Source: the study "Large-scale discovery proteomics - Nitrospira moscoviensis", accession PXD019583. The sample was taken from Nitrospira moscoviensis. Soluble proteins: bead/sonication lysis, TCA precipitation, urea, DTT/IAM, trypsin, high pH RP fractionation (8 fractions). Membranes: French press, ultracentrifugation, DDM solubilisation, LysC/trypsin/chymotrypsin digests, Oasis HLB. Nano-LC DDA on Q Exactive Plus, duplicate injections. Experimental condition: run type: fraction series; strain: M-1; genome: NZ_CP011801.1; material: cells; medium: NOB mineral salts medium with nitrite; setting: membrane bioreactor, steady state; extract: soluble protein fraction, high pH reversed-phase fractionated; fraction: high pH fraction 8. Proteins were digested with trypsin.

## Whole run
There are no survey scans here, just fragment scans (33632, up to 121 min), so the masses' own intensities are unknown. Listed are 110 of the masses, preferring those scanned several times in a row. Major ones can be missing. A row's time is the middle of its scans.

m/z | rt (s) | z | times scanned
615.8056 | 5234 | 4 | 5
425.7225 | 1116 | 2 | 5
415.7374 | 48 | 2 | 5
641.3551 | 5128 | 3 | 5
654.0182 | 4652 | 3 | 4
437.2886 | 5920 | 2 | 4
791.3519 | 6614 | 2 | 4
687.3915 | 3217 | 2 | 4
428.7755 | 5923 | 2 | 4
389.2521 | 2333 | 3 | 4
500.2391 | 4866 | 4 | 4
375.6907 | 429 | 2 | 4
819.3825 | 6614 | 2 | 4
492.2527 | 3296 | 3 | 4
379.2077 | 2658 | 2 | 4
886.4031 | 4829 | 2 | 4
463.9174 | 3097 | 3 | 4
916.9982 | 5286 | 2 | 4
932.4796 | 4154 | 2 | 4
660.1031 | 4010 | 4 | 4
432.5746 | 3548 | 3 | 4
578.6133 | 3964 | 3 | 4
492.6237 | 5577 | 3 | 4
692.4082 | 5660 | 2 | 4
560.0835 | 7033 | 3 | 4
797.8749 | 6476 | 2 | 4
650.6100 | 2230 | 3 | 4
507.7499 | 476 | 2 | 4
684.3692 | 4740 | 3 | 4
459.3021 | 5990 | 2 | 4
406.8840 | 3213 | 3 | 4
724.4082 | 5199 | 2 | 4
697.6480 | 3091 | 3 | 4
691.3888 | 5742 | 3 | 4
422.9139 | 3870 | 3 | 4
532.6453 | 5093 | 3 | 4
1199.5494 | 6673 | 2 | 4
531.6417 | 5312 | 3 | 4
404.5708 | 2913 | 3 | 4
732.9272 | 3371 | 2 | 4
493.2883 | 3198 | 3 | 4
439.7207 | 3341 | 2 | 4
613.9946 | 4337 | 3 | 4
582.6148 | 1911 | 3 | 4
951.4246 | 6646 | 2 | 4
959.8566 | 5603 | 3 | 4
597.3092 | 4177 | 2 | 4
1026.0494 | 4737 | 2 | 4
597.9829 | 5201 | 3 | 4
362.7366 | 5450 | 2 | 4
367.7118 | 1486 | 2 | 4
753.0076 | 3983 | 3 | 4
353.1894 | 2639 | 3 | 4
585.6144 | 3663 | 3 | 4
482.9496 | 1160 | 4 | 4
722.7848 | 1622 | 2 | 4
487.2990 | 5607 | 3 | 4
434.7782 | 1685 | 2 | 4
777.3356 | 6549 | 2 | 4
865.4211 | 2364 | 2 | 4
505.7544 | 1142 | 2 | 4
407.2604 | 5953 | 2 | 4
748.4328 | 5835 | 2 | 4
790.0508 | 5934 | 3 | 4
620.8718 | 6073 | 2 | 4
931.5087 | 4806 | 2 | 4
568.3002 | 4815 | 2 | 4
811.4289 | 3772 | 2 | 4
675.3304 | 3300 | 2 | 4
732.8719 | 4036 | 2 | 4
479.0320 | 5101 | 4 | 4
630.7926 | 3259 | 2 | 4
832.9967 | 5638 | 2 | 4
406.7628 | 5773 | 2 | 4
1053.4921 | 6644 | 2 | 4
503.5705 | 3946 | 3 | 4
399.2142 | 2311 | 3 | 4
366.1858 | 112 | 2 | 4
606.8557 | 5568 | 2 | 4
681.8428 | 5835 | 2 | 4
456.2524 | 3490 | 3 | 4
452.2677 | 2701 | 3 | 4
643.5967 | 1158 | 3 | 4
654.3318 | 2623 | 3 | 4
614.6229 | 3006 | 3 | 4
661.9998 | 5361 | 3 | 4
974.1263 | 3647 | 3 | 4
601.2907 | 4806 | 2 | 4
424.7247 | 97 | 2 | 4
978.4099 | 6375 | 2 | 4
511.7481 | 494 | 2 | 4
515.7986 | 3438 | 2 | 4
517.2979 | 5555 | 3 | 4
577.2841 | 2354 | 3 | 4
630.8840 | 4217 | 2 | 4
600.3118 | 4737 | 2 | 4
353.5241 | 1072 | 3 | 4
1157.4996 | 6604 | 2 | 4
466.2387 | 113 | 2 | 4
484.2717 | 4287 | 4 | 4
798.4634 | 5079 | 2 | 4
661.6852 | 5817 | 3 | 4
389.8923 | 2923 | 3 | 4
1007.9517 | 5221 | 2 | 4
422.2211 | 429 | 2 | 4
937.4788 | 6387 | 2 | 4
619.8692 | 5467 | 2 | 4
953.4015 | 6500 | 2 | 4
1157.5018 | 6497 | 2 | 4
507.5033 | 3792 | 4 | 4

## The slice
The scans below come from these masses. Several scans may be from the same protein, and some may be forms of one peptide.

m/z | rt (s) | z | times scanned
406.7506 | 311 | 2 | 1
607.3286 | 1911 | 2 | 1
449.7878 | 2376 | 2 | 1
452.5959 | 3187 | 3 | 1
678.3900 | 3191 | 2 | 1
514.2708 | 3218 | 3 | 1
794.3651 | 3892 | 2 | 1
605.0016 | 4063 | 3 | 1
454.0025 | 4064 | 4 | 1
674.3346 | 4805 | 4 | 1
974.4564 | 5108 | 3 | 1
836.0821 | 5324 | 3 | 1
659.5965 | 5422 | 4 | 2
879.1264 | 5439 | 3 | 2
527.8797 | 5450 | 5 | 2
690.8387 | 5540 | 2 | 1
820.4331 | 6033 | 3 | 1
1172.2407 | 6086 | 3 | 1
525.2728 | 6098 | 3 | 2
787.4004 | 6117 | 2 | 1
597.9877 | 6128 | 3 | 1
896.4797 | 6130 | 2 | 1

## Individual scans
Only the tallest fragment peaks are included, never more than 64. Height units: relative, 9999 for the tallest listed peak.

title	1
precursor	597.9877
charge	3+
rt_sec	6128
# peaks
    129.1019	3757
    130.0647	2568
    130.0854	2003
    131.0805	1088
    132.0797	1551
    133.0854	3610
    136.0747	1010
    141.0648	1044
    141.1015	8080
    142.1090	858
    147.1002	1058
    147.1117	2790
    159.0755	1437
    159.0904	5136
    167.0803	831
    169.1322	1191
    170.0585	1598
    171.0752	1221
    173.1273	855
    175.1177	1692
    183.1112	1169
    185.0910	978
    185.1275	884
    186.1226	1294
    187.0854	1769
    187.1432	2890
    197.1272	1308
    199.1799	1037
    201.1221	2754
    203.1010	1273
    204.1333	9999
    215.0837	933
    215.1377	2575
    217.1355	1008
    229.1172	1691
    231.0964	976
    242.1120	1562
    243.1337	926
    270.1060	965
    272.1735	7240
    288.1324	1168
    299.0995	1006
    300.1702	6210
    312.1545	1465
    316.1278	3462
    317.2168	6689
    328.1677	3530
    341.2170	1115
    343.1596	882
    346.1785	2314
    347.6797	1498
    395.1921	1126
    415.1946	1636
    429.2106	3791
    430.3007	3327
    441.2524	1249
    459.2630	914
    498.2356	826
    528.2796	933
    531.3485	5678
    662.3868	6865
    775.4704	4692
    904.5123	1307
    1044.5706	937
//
Candidate: IWEVTTGTELMTLLGK, 99%
Ion assignments: y1-18 129.1019, y1-17 130.0854, int. TG-28 131.0805, int. TG-18 141.0648, y1 147.1117, int. TG 159.0755, Imm-W 159.0904, int. VT-28 173.1273, int. VT-18 183.1112, int. TT-18 185.0910, y2-18 186.1226, int. TL-28 187.1432, int. TL-18 197.1272, int. VT 201.1221, int. TT 203.1010, y2 204.1333, int. TL 215.1377, int. EV 229.1172, int. TE 231.0964, int. EL 243.1337, a2 272.1735, int. WE-28 288.1324, b2 300.1702, int. WE 316.1278, y3 317.2168, int. LMT-18 328.1677, int. LMT 346.1785, int. WEV 415.1946, b3 429.2106, y4 430.3007, int. LMTL 459.2630, b4 528.2796, y5 531.3485, y6 662.3868, y7 775.4704, y8 904.5123, y10-18 1044.5706

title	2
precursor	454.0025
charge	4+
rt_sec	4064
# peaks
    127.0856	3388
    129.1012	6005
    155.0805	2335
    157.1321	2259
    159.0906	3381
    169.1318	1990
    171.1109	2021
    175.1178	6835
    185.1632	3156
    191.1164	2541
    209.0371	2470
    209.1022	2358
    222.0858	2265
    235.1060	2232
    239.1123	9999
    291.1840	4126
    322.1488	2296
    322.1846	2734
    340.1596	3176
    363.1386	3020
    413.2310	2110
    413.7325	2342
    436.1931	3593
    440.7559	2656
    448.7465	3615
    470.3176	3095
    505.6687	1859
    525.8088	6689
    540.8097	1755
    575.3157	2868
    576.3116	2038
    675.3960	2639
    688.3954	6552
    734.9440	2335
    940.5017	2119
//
Candidate: LKQFSEAIAHLTEAVR, 90%
Ion assignments: y1 175.1178, int. IAH 322.1846, y7^2+ 413.2310, y8^2+ 448.7465, y10^2+ 540.8097, y5 575.3157, y6 688.3954

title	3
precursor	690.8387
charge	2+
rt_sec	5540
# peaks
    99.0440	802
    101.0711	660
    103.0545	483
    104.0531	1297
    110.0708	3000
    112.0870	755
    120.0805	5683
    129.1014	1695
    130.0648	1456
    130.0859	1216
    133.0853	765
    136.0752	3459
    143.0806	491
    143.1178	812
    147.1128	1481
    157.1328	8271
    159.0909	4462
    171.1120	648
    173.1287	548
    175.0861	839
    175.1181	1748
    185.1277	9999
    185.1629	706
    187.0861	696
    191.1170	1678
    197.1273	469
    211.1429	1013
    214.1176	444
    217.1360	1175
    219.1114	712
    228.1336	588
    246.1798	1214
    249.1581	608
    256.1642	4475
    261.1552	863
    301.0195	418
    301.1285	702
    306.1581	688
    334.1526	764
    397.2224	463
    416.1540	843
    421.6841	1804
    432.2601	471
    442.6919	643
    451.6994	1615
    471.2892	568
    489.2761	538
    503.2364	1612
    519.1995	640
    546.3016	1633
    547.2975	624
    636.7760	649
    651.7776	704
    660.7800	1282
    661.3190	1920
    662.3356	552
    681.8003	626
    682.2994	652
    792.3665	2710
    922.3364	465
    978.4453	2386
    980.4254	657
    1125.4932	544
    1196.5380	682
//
Candidate: ALAFWMDGGWVK, 99%
Ion assignments: Imm-M 104.0531, Imm-F 120.0805, y1-18 129.1014, y1-17 130.0859, y1 147.1128, a2 157.1328, Imm-W 159.0909, b2 185.1277, int. AF-28 191.1170, int. AF 219.1114, y2 246.1798, b3 256.1642, int. GGW 301.1285, int. FW-28 306.1581, int. FW 334.1526, int. DGGW 416.1540, y3 432.2601, y4 489.2761, y5 546.3016, y6 661.3190, y7 792.3665, y8 978.4453, y10 1196.5380

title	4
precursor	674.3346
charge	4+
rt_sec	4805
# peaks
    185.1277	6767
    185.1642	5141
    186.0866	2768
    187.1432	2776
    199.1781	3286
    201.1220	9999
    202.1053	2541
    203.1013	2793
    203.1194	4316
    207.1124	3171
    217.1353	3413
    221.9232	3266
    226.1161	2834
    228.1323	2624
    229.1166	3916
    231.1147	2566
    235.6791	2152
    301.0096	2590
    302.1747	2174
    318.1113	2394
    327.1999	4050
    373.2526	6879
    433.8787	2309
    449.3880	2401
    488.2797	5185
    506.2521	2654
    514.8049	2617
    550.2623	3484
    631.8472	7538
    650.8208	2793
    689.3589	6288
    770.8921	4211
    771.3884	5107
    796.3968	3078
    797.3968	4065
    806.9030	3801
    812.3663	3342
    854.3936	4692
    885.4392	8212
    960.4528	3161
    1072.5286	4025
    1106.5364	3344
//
Candidate: NADLHFNLGTAYDKLDRFDDVVR, 90%
Ion assignments: b2 186.0866, y3 373.2526, y4 488.2797, y10^2+ 631.8472, y11^2+ 689.3589, y12^2+ 770.8921, y12^2+ isotope 771.3884, y13-18^2+ 797.3968, b7 812.3663, y15^2+ 885.4392, y18^2+ 1072.5286

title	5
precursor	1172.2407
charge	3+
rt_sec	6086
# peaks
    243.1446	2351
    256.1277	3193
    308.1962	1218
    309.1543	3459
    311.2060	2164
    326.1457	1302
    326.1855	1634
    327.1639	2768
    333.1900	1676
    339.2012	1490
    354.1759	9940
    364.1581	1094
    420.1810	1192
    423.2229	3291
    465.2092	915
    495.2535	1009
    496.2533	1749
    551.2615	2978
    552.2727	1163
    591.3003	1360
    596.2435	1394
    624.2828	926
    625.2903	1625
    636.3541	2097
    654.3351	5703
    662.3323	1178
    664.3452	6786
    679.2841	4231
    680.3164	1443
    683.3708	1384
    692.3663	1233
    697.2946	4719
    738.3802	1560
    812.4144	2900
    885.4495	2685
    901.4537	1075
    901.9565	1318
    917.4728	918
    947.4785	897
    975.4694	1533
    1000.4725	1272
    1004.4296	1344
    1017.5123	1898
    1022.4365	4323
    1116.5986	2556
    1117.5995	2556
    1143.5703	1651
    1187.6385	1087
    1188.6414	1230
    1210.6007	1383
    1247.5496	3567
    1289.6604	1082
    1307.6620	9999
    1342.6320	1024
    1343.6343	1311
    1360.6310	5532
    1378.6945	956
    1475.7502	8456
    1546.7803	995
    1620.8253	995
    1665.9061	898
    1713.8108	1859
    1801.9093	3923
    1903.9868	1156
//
Candidate: PEHTMTPPMPGAIPGAQPGTAPAPPIDFLEYWK, 99%
Ion assignments: int. PGT 256.1277, int. PPI 308.1962, int. PGTA 327.1639, y2 333.1900, int. PGAI 339.2012, int. PGAQ 354.1759, b3 364.1581, int. PPID 423.2229, b4 465.2092, int. PGTAPA 495.2535, y3 496.2533, int. PPMPGA 551.2615, b5 596.2435, b12^2+ 624.2828, y4 625.2903, y10^2+ 654.3351, b6-18 679.2841, int. PPIDFL 683.3708, b6 697.2946, y5 738.3802, y6 885.4495, y16^2+ 901.4537, y16^2+ isotope 901.9565, y7 1000.4725, b9-18 1004.4296, b9 1022.4365, y9 1210.6007, b12 1247.5496, y10-18 1289.6604, y10 1307.6620, b13-18 1342.6320, b13-18 isotope 1343.6343, b13 1360.6310, y11 1378.6945, y12 1475.7502, y13 1546.7803, b17 1713.8108, y16 1801.9093

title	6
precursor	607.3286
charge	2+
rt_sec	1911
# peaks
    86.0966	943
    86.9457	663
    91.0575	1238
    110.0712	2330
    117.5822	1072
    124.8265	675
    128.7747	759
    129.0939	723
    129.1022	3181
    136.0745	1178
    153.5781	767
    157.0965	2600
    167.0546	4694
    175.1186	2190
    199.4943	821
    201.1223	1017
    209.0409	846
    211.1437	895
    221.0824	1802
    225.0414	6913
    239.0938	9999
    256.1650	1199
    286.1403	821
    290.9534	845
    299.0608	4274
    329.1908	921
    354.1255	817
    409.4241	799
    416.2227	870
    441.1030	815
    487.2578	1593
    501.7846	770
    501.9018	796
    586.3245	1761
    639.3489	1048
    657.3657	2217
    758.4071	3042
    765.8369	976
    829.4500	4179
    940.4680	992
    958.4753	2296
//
Candidate: VGVEATAVASGPR, 99%
Ion assignments: a2 129.1022, b2 157.0965, y1 175.1186, b3 256.1650, int. GVE 286.1403, y3 329.1908, y4 416.2227, y5 487.2578, y6 586.3245, y7-18 639.3489, y7 657.3657, y8 758.4071, y9 829.4500, y10-18 940.4680, y10 958.4753

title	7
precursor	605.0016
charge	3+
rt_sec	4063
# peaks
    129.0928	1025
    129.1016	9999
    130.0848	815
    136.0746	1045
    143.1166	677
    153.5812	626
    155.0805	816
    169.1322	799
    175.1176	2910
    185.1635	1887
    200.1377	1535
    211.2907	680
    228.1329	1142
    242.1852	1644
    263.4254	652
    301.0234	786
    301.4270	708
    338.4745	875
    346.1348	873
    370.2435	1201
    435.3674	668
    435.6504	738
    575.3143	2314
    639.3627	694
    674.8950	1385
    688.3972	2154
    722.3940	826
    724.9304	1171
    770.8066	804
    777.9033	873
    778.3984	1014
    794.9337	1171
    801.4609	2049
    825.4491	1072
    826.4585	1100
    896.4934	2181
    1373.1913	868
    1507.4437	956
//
The same neutral mass as scan 2, in a different charge state and at about the same time. Recurring here: that scan's y1, y5 and y6.
Candidate: LKQFSEAIAHLTEAVR, 90%
Ion assignments: y1 175.1176, b2 242.1852, b3 370.2435, y5 575.3143, y6 688.3972, y14-17^2+ 777.9033, y14-17^2+ isotope 778.3984, y7 825.4491, y7 isotope 826.4585, y8 896.4934

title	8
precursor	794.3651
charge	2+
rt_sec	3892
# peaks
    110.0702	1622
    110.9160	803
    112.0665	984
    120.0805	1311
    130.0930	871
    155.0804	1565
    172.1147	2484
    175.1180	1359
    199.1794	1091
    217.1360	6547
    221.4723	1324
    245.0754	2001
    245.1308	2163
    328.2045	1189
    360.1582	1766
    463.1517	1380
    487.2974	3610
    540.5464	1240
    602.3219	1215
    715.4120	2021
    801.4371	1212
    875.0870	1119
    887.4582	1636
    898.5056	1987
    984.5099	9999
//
Candidate: MLDEDPGDLDAQLR, 99%
Ion assignments: int. PG 155.0804, y1 175.1180, a2 217.1360, int. DE 245.0754, b2 245.1308, b3 360.1582, y4 487.2974, y5 602.3219, y6 715.4120, y8 887.4582, y9 984.5099

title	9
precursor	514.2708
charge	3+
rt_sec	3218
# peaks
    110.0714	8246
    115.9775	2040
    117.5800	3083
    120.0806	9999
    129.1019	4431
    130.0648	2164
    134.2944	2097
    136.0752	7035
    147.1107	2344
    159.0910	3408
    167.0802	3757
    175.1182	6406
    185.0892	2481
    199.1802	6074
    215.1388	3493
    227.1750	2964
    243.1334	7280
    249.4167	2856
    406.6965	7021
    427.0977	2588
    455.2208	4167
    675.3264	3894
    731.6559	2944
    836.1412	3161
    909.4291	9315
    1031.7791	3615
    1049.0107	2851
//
Candidate: ILEIYPHEEELR, 90%
Ion assignments: Imm-H 110.0714, Imm-Y 136.0752, y1 175.1182, a2 199.1802, int. LE-28 215.1388, b2 227.1750, int. LE 243.1334, y6^2+ 406.6965, y7^2+ 455.2208, y5 675.3264, y7 909.4291

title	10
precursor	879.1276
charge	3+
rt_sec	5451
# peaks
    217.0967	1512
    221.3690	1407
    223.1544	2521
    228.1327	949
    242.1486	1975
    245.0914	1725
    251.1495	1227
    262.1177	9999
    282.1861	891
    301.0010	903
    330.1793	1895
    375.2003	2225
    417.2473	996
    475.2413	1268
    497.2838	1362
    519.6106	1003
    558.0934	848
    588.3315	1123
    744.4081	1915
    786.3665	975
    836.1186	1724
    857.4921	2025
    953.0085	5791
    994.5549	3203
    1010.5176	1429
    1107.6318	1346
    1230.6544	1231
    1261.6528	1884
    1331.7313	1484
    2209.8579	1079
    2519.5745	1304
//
Candidate: FNIQLDPTFVESHIHLGVLHYR, 99%
Ion assignments: int. HI-28 223.1544, int. NI 228.1327, int. IQ 242.1486, b2-17 245.0914, int. HI 251.1495, b2 262.1177, b3 375.2003, y3 475.2413, y4 588.3315, y6 744.4081, y7 857.4921, y16^2+ 953.0085, y8 994.5549, y17^2+ 1010.5176, y9 1107.6318, y11 1331.7313

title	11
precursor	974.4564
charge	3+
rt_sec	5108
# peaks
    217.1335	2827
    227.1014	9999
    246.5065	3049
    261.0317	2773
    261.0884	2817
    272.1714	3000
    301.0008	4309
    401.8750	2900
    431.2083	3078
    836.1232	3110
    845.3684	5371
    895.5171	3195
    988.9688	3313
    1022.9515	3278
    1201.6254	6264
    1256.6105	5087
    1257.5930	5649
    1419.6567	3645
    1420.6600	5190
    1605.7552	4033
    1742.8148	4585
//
Candidate: EMEAALALDPHHADALNYLGYSYAER picked at isotope +1, 60%
Ion assignments: b2 261.0884, y7 845.3684, y17^2+ 988.9688, y23-17^2+ 1257.5930, y14 1605.7552, y15 1742.8148

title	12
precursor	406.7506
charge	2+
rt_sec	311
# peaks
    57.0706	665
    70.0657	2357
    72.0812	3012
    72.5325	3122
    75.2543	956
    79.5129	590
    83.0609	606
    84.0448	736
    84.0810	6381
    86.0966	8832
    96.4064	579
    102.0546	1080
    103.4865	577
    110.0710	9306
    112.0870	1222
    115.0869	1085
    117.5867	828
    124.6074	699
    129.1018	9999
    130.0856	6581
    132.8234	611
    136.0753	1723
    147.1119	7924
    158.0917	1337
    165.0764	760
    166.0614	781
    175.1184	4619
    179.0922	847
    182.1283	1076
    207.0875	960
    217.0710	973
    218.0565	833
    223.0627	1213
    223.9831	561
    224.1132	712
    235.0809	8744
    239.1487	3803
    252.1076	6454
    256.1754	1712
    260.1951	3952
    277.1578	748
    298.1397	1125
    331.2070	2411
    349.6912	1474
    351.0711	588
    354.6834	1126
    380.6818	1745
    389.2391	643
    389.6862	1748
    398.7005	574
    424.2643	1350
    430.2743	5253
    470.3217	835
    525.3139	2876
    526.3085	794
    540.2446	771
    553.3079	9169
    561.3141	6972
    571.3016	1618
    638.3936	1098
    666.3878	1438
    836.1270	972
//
Candidate: VRPAELK, 95%
Ion assignments: Imm-P 70.0657, Imm-V 72.0812, Imm-E-18 84.0448, Imm-K-17 84.0810, Imm-L/I 86.0966, Imm-E 102.0546, Imm-R-17 112.0870, y1-18 129.1018, y1-17 130.0856, y1 147.1119, b2-17 239.1487, b2 256.1754, y2 260.1951, b5^2+ 277.1578, int. PAE 298.1397, y3 389.2391, b4 424.2643, a5 525.3139, b5 553.3079, a6 638.3936, b6 666.3878

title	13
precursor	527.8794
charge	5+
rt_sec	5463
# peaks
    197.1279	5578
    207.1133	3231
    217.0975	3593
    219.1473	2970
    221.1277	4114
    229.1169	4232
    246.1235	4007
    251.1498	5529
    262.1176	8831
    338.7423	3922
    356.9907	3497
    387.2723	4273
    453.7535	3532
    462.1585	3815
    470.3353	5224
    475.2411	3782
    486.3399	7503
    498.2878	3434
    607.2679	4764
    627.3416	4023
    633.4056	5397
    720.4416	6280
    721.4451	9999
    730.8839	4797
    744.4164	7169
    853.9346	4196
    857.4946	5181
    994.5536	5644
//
Same neutral mass as scan 10, at another charge and at about the same time. Recurring here: scan 10's b2, y3, y6, y7 and y8.
Candidate: FNIQLDPTFVESHIHLGVLHYR, 90%
Ion assignments: b2 262.1176, y3 475.2411, y12^2+ 730.8839, y6 744.4164, y7 857.4946, y8 994.5536
Looks chimeric with: C(+57.02)IQGFPGVSFVLVR, charge 3, m/z 526.95; its peaks: y3 387.2723, y4 486.3399, y5 633.4056, y6 720.4416

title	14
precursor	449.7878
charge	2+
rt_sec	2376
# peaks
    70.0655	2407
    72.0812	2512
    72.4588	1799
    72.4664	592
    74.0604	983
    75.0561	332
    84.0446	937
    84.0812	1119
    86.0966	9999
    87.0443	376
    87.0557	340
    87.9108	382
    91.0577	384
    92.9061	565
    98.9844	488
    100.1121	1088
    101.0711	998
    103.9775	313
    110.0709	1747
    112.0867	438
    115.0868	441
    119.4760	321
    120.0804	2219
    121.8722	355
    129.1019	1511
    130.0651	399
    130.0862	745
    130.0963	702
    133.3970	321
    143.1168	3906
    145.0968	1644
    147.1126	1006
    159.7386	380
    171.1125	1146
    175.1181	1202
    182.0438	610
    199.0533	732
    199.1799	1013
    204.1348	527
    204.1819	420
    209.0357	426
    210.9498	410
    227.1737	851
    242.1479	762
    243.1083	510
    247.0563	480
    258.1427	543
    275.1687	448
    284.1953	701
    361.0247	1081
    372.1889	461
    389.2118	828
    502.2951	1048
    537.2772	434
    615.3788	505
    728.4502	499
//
Candidate: GIILLNQK, 99%
Ion assignments: Imm-Q-17 84.0446, Imm-K-17 84.0812, Imm-L/I 86.0966, Imm-N 87.0557, Imm-Q 101.0711, y1-18 129.1019, y1-17 130.0862, a2 143.1168, y1 147.1126, b2 171.1125, y2-17 258.1427, y2 275.1687, b3 284.1953, y3-17 372.1889, y3 389.2118, y4 502.2951, y5 615.3788

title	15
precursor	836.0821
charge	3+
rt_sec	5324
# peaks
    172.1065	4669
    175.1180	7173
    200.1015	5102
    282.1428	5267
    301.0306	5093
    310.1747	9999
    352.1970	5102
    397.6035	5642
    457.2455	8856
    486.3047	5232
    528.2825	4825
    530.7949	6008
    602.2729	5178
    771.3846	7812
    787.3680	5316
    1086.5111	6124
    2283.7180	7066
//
Candidate: QAVALKPDNGYYVDSLGWAFYK picked at isotope +1, 75%; or QAVALKPDN(+0.98)GYYVDSLGWAFYK, 15%
The 1 Da shift has two readings: isotope or deamidation.
Ion assignments (best match): a2 172.1065, b2 200.1015, b3-17 282.1428, y2 310.1747, b4-18 352.1970, y3 457.2455, y4 528.2825, y6 771.3846, y9 1086.5111

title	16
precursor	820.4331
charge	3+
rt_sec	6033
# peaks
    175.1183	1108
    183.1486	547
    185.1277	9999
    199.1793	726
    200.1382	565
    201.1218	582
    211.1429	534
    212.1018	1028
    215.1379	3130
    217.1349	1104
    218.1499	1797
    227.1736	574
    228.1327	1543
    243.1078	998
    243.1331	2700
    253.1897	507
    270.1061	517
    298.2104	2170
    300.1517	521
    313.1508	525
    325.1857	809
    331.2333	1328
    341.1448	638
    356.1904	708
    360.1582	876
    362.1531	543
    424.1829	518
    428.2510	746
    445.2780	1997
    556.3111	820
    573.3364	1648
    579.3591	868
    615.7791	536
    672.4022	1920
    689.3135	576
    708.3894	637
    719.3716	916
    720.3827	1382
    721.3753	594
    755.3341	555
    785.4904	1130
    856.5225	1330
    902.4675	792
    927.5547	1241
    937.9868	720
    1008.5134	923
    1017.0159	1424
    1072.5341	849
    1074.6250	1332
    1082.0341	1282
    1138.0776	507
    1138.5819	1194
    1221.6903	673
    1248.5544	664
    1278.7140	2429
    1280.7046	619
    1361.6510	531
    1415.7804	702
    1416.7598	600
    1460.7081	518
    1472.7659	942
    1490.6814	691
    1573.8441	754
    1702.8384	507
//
Candidate: AILEGTATETGHGFFAALVQNLAK, 99%
Ion assignments: b2 185.1277, int. IL-28 199.1793, y2-18 200.1382, y2-17 201.1218, int. LE-28 215.1379, y2 218.1499, int. IL 227.1736, int. VQ 228.1327, int. QN 243.1078, int. LE 243.1331, b3 298.2104, int. LEG 300.1517, y3 331.2333, int. QNL 356.1904, y4-17 428.2510, y4 445.2780, y5-17 556.3111, y5 573.3364, y6 672.4022, y13^2+ 708.3894, y7 785.4904, y8 856.5225, y17^2+ 902.4675, y9 927.5547, y18^2+ 937.9868, y20-17^2+ 1008.5134, y20^2+ 1017.0159, y21-18^2+ 1072.5341, y10 1074.6250, y22^2+ 1138.0776, y22^2+ isotope 1138.5819, y11 1221.6903, y12 1278.7140, y13 1415.7804, y15 1573.8441

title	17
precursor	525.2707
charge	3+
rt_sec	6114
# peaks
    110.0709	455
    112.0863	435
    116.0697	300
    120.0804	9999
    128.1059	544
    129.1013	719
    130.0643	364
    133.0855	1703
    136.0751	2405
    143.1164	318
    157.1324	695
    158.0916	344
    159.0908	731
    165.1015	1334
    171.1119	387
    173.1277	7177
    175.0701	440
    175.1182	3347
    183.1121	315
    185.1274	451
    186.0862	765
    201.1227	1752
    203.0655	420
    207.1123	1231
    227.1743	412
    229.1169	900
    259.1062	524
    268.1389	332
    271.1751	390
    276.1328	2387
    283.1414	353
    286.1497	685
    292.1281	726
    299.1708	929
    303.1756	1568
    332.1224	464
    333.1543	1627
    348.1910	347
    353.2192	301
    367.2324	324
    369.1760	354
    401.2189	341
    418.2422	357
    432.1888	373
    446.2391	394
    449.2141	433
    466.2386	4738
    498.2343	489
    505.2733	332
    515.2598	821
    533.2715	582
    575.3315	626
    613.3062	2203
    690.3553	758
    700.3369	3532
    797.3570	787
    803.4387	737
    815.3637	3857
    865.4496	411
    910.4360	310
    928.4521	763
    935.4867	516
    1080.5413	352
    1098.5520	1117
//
Candidate: SIFQGLIDSFYQR, 99%
Ion assignments: Imm-R-17 112.0863, Imm-F 120.0804, Imm-Y 136.0751, int. GL-28 143.1164, y1-17 158.0916, int. GL 171.1119, a2 173.1277, int. DS-28 175.0701, y1 175.1182, b2-18 183.1121, int. QG 186.0862, b2 201.1227, int. DS 203.0655, int. LI 227.1743, int. ID 229.1169, int. FQ 276.1328, y2-17 286.1497, int. YQ 292.1281, int. QGL 299.1708, y2 303.1756, int. FQG 333.1543, b3 348.1910, int. IFQG 446.2391, y3-17 449.2141, y3 466.2386, a5 505.2733, b5-18 515.2598, b5 533.2715, y4 613.3062, y5 700.3369, y6-18 797.3570, y6 815.3637, y7-18 910.4360, y7 928.4521, y9-18 1080.5413, y9 1098.5520

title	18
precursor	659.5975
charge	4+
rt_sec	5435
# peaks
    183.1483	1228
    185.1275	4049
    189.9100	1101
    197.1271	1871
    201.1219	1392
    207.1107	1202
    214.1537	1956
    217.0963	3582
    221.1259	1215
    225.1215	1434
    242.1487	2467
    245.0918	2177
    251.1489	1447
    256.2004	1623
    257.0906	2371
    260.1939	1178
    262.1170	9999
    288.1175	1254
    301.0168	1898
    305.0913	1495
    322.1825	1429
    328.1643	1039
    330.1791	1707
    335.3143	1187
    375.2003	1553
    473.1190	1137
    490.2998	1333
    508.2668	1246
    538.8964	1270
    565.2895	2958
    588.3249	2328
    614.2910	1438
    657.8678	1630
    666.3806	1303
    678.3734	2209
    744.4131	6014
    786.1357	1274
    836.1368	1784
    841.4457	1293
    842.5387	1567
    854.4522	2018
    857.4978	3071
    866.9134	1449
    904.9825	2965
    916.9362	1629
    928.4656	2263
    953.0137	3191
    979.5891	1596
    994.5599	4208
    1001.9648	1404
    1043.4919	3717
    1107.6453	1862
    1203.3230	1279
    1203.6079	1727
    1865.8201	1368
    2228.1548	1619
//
The same neutral mass as scan 10, in a different charge state and at about the same time. The peaks in common include scan 10's b2, b3, y4, y6, y7, y8, y9 and y16^2+.
Candidate: FNIQLDPTFVESHIHLGVLHYR, 90%
Ion assignments: b2-17 245.0918, b2 262.1170, b3 375.2003, y4 588.3249, y11-17^2+ 657.8678, y11^2+ 666.3806, y6 744.4131, y7 857.4978, y16^2+ 953.0137, y8 994.5599, y9 1107.6453

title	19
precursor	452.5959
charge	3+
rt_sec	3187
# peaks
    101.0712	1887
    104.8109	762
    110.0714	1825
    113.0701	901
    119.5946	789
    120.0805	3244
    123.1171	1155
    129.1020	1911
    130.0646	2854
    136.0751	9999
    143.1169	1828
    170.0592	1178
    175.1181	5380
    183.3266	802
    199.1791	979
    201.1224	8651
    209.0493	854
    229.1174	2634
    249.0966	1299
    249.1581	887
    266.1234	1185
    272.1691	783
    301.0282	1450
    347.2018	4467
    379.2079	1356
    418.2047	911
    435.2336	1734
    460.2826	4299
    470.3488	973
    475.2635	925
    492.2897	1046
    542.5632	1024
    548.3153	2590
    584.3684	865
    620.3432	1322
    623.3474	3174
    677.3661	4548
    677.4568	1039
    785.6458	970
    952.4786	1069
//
Candidate: QHLIQLYIATR, 99%
Ion assignments: a1 101.0712, Imm-H 110.0714, Imm-Y 136.0751, y1 175.1181, b2-17 249.0966, b2 266.1234, y3 347.2018, b3 379.2079, y4 460.2826, b4-17 475.2635, b4 492.2897, b5 620.3432, y5 623.3474

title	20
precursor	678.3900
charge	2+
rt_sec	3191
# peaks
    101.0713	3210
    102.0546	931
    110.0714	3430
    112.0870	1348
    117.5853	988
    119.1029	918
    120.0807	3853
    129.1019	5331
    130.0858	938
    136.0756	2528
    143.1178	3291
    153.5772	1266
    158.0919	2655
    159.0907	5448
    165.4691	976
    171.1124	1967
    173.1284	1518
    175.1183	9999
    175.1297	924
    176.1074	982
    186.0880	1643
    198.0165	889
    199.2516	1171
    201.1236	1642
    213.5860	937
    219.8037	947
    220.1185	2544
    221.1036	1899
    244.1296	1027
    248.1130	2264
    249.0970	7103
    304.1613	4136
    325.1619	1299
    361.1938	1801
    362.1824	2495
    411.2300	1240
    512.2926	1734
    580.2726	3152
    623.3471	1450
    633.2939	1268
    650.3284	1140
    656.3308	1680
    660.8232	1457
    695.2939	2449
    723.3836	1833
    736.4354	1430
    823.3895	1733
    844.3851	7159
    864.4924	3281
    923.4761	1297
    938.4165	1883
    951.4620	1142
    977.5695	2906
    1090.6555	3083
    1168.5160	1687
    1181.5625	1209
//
Candidate: QHLIQLYIATR, 99%
Ion assignments: a1 101.0713, Imm-H 110.0714, Imm-R-17 112.0870, Imm-Y 136.0756, y1-17 158.0919, y1 175.1183, b2-18 248.1130, b2-17 249.0970, b3-18 361.1938, b3-17 362.1824, y5 623.3471, y6 736.4354, y7 864.4924, y8 977.5695, y9 1090.6555

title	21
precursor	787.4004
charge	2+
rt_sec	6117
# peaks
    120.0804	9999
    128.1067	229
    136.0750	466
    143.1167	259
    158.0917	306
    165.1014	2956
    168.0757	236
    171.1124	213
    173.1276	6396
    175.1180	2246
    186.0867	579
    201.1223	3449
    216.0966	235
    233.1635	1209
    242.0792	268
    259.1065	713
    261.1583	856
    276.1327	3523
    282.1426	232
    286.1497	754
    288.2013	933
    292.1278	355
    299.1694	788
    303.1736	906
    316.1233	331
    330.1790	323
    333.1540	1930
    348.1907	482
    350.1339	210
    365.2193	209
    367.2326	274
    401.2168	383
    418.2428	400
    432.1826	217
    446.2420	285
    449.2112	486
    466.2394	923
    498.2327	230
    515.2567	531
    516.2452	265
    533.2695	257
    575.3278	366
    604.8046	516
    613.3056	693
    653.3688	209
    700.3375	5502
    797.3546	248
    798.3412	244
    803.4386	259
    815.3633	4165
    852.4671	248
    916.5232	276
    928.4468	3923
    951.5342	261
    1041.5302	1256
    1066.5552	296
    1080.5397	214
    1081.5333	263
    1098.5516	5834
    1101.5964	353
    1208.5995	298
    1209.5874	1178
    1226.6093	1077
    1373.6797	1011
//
The same neutral mass as scan 17, in a different charge state and at about the same time. Recurring here: scan 17's y1, y2, y3, y4, y5, y6, y7 and y9.
Candidate: SIFQGLIDSFYQR, 99%
Ion assignments: Imm-F 120.0804, Imm-Y 136.0750, int. GL-28 143.1167, y1-17 158.0917, int. GL 171.1124, a2 173.1276, y1 175.1180, int. QG 186.0867, b2 201.1223, int. FQ 276.1327, y2-17 286.1497, int. YQ 292.1278, int. QGL 299.1694, y2 303.1736, b3-18 330.1790, int. FQG 333.1540, b3 348.1907, int. DSF 350.1339, y3-17 449.2112, y3 466.2394, b5-18 515.2567, b5-17 516.2452, b5 533.2695, y10-18^2+ 604.8046, y4 613.3056, y5 700.3375, y6-18 797.3546, y6-17 798.3412, y6 815.3633, y7 928.4468, y8 1041.5302, y9-18 1080.5397, y9-17 1081.5333, y9 1098.5516, y10-18 1208.5995, y10-17 1209.5874, y10 1226.6093, y11 1373.6797
Looks chimeric with: FLVNTTAGIGGFIDVAQHLDLR, charge 3, m/z 786.42; its peaks: b2 261.1583, y2 288.2013, y5 653.3688, y7 852.4671, y8 951.5342, y9 1066.5552

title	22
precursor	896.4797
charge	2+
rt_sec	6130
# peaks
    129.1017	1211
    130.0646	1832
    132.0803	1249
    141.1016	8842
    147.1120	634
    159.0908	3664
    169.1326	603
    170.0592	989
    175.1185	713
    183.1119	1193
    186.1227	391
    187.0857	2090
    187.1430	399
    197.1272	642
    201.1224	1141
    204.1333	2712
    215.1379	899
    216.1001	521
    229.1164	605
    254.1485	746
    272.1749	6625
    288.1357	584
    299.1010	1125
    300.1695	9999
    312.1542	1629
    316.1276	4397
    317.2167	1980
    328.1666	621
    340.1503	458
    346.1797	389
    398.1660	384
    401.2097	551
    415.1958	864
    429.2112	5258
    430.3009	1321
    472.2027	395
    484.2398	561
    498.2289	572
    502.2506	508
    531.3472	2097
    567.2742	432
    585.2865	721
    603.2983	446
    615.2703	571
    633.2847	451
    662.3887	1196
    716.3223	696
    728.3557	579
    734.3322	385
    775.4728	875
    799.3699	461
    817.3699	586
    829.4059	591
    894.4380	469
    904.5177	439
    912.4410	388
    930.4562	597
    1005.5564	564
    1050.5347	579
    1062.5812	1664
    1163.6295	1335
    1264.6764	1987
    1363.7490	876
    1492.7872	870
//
Same neutral mass as scan 1, at another charge and at about the same time. Shared peaks include that scan's y1, y2, y3, y4, y5, y6, y7 and y8.
Candidate: IWEVTTGTELMTLLGK, 98%
Ion assignments: y1-18 129.1017, y1 147.1120, Imm-W 159.0908, int. VT-18 183.1119, y2-18 186.1227, int. TL-28 187.1430, int. TL-18 197.1272, int. VT 201.1224, y2 204.1333, int. TL 215.1379, int. EV 229.1164, a2 272.1749, int. WE-28 288.1357, b2 300.1695, int. WE 316.1276, y3 317.2167, int. LMT-18 328.1666, int. LMT 346.1797, int. WEV 415.1958, b3 429.2112, y4 430.3009, y5 531.3472, y6 662.3887, y7 775.4728, y8 904.5177, y9 1005.5564, y10 1062.5812, y11 1163.6295, y12 1264.6764, y13 1363.7490, y14 1492.7872

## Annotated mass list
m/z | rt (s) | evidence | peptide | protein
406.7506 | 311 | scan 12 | VRPAELK | Uncharacterized protein (A0A0K2GH35)
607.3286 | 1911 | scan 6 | VGVEATAVASGPR | Putative Signal peptide peptidase SppA (A0A0K2GFI8)
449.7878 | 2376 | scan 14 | GIILLNQK | Uncharacterized protein (A0A0K2GH35)
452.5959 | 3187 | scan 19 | QHLIQLYIATR | Uncharacterized protein (A0A0K2GH35)
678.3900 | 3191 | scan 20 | QHLIQLYIATR | Uncharacterized protein (A0A0K2GH35)
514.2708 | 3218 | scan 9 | ILEIYPHEEELR | DNA-binding protein Fis / transcriptional regulator, Fis family (A0A0K2G7P6)
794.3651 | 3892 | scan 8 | MLDEDPGDLDAQLR | Uncharacterized protein (A0A0K2GH35)
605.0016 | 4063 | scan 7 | LKQFSEAIAHLTEAVR | Uncharacterized protein (A0A0K2GH35)
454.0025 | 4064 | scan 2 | LKQFSEAIAHLTEAVR | Uncharacterized protein (A0A0K2GH35)
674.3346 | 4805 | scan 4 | NADLHFNLGTAYDKLDRFDDVVR | Uncharacterized protein (A0A0K2GH35)
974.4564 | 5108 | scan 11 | EMEAALALDPHHADALNYLGYSYAER picked at isotope +1 (uncertain) | Uncharacterized protein (A0A0K2GH35), if the peptide is right
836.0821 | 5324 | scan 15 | QAVALKPDNGYYVDSLGWAFYK picked at isotope +1 (uncertain) | Uncharacterized protein (A0A0K2GH35)
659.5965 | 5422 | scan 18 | FNIQLDPTFVESHIHLGVLHYR | Uncharacterized protein (A0A0K2GH35)
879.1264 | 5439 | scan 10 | FNIQLDPTFVESHIHLGVLHYR | Uncharacterized protein (A0A0K2GH35)
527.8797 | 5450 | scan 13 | FNIQLDPTFVESHIHLGVLHYR | Uncharacterized protein (A0A0K2GH35)
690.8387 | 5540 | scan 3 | ALAFWMDGGWVK | DNA-binding protein Fis / transcriptional regulator, Fis family (A0A0K2G7P6)
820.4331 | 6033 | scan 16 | AILEGTATETGHGFFAALVQNLAK | DNA-binding protein Fis / transcriptional regulator, Fis family (A0A0K2G7P6)
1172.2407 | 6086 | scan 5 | PEHTMTPPMPGAIPGAQPGTAPAPPIDFLEYWK | Uncharacterized protein (A0A0K2GGD6)
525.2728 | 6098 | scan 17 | SIFQGLIDSFYQR | Putative Signal peptide peptidase SppA (A0A0K2GFI8)
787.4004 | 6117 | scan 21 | SIFQGLIDSFYQR | Putative Signal peptide peptidase SppA (A0A0K2GFI8)
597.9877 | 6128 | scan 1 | IWEVTTGTELMTLLGK | Uncharacterized protein (A0A0K2GGD6)
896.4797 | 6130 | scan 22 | IWEVTTGTELMTLLGK | Uncharacterized protein (A0A0K2GGD6)

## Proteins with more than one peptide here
- Scans 1, 5 and 22: 2 peptides of Uncharacterized protein (NITMOv2_3628, A0A0K2GGD6). These scans cover residues 2-34 and 158-173 of its 366 residues.
- Scans 2, 4, 7, 8, 10, 12, 13, 14, 15, 18, 19 and 20: 8 peptides of Uncharacterized protein (NITMOv2_3773, A0A0K2GH35). These scans cover residues 151-158, 251-261, 273-286, 310-316, 340-377, 416-438 and 477-498 of its 592 residues. Scan 11 may belong here too.
- Scans 3, 9 and 16: 3 peptides of DNA-binding protein Fis / transcriptional regulator, Fis family (NITMOv2_0458, A0A0K2G7P6). These scans cover residues 23-46, 67-78 and 105-116 of its 647 residues.
- Scans 6, 17 and 21: 2 peptides of Putative Signal peptide peptidase SppA (NITMOv2_3323, A0A0K2GFI8). These scans cover residues 168-180 and 196-208 of its 317 residues.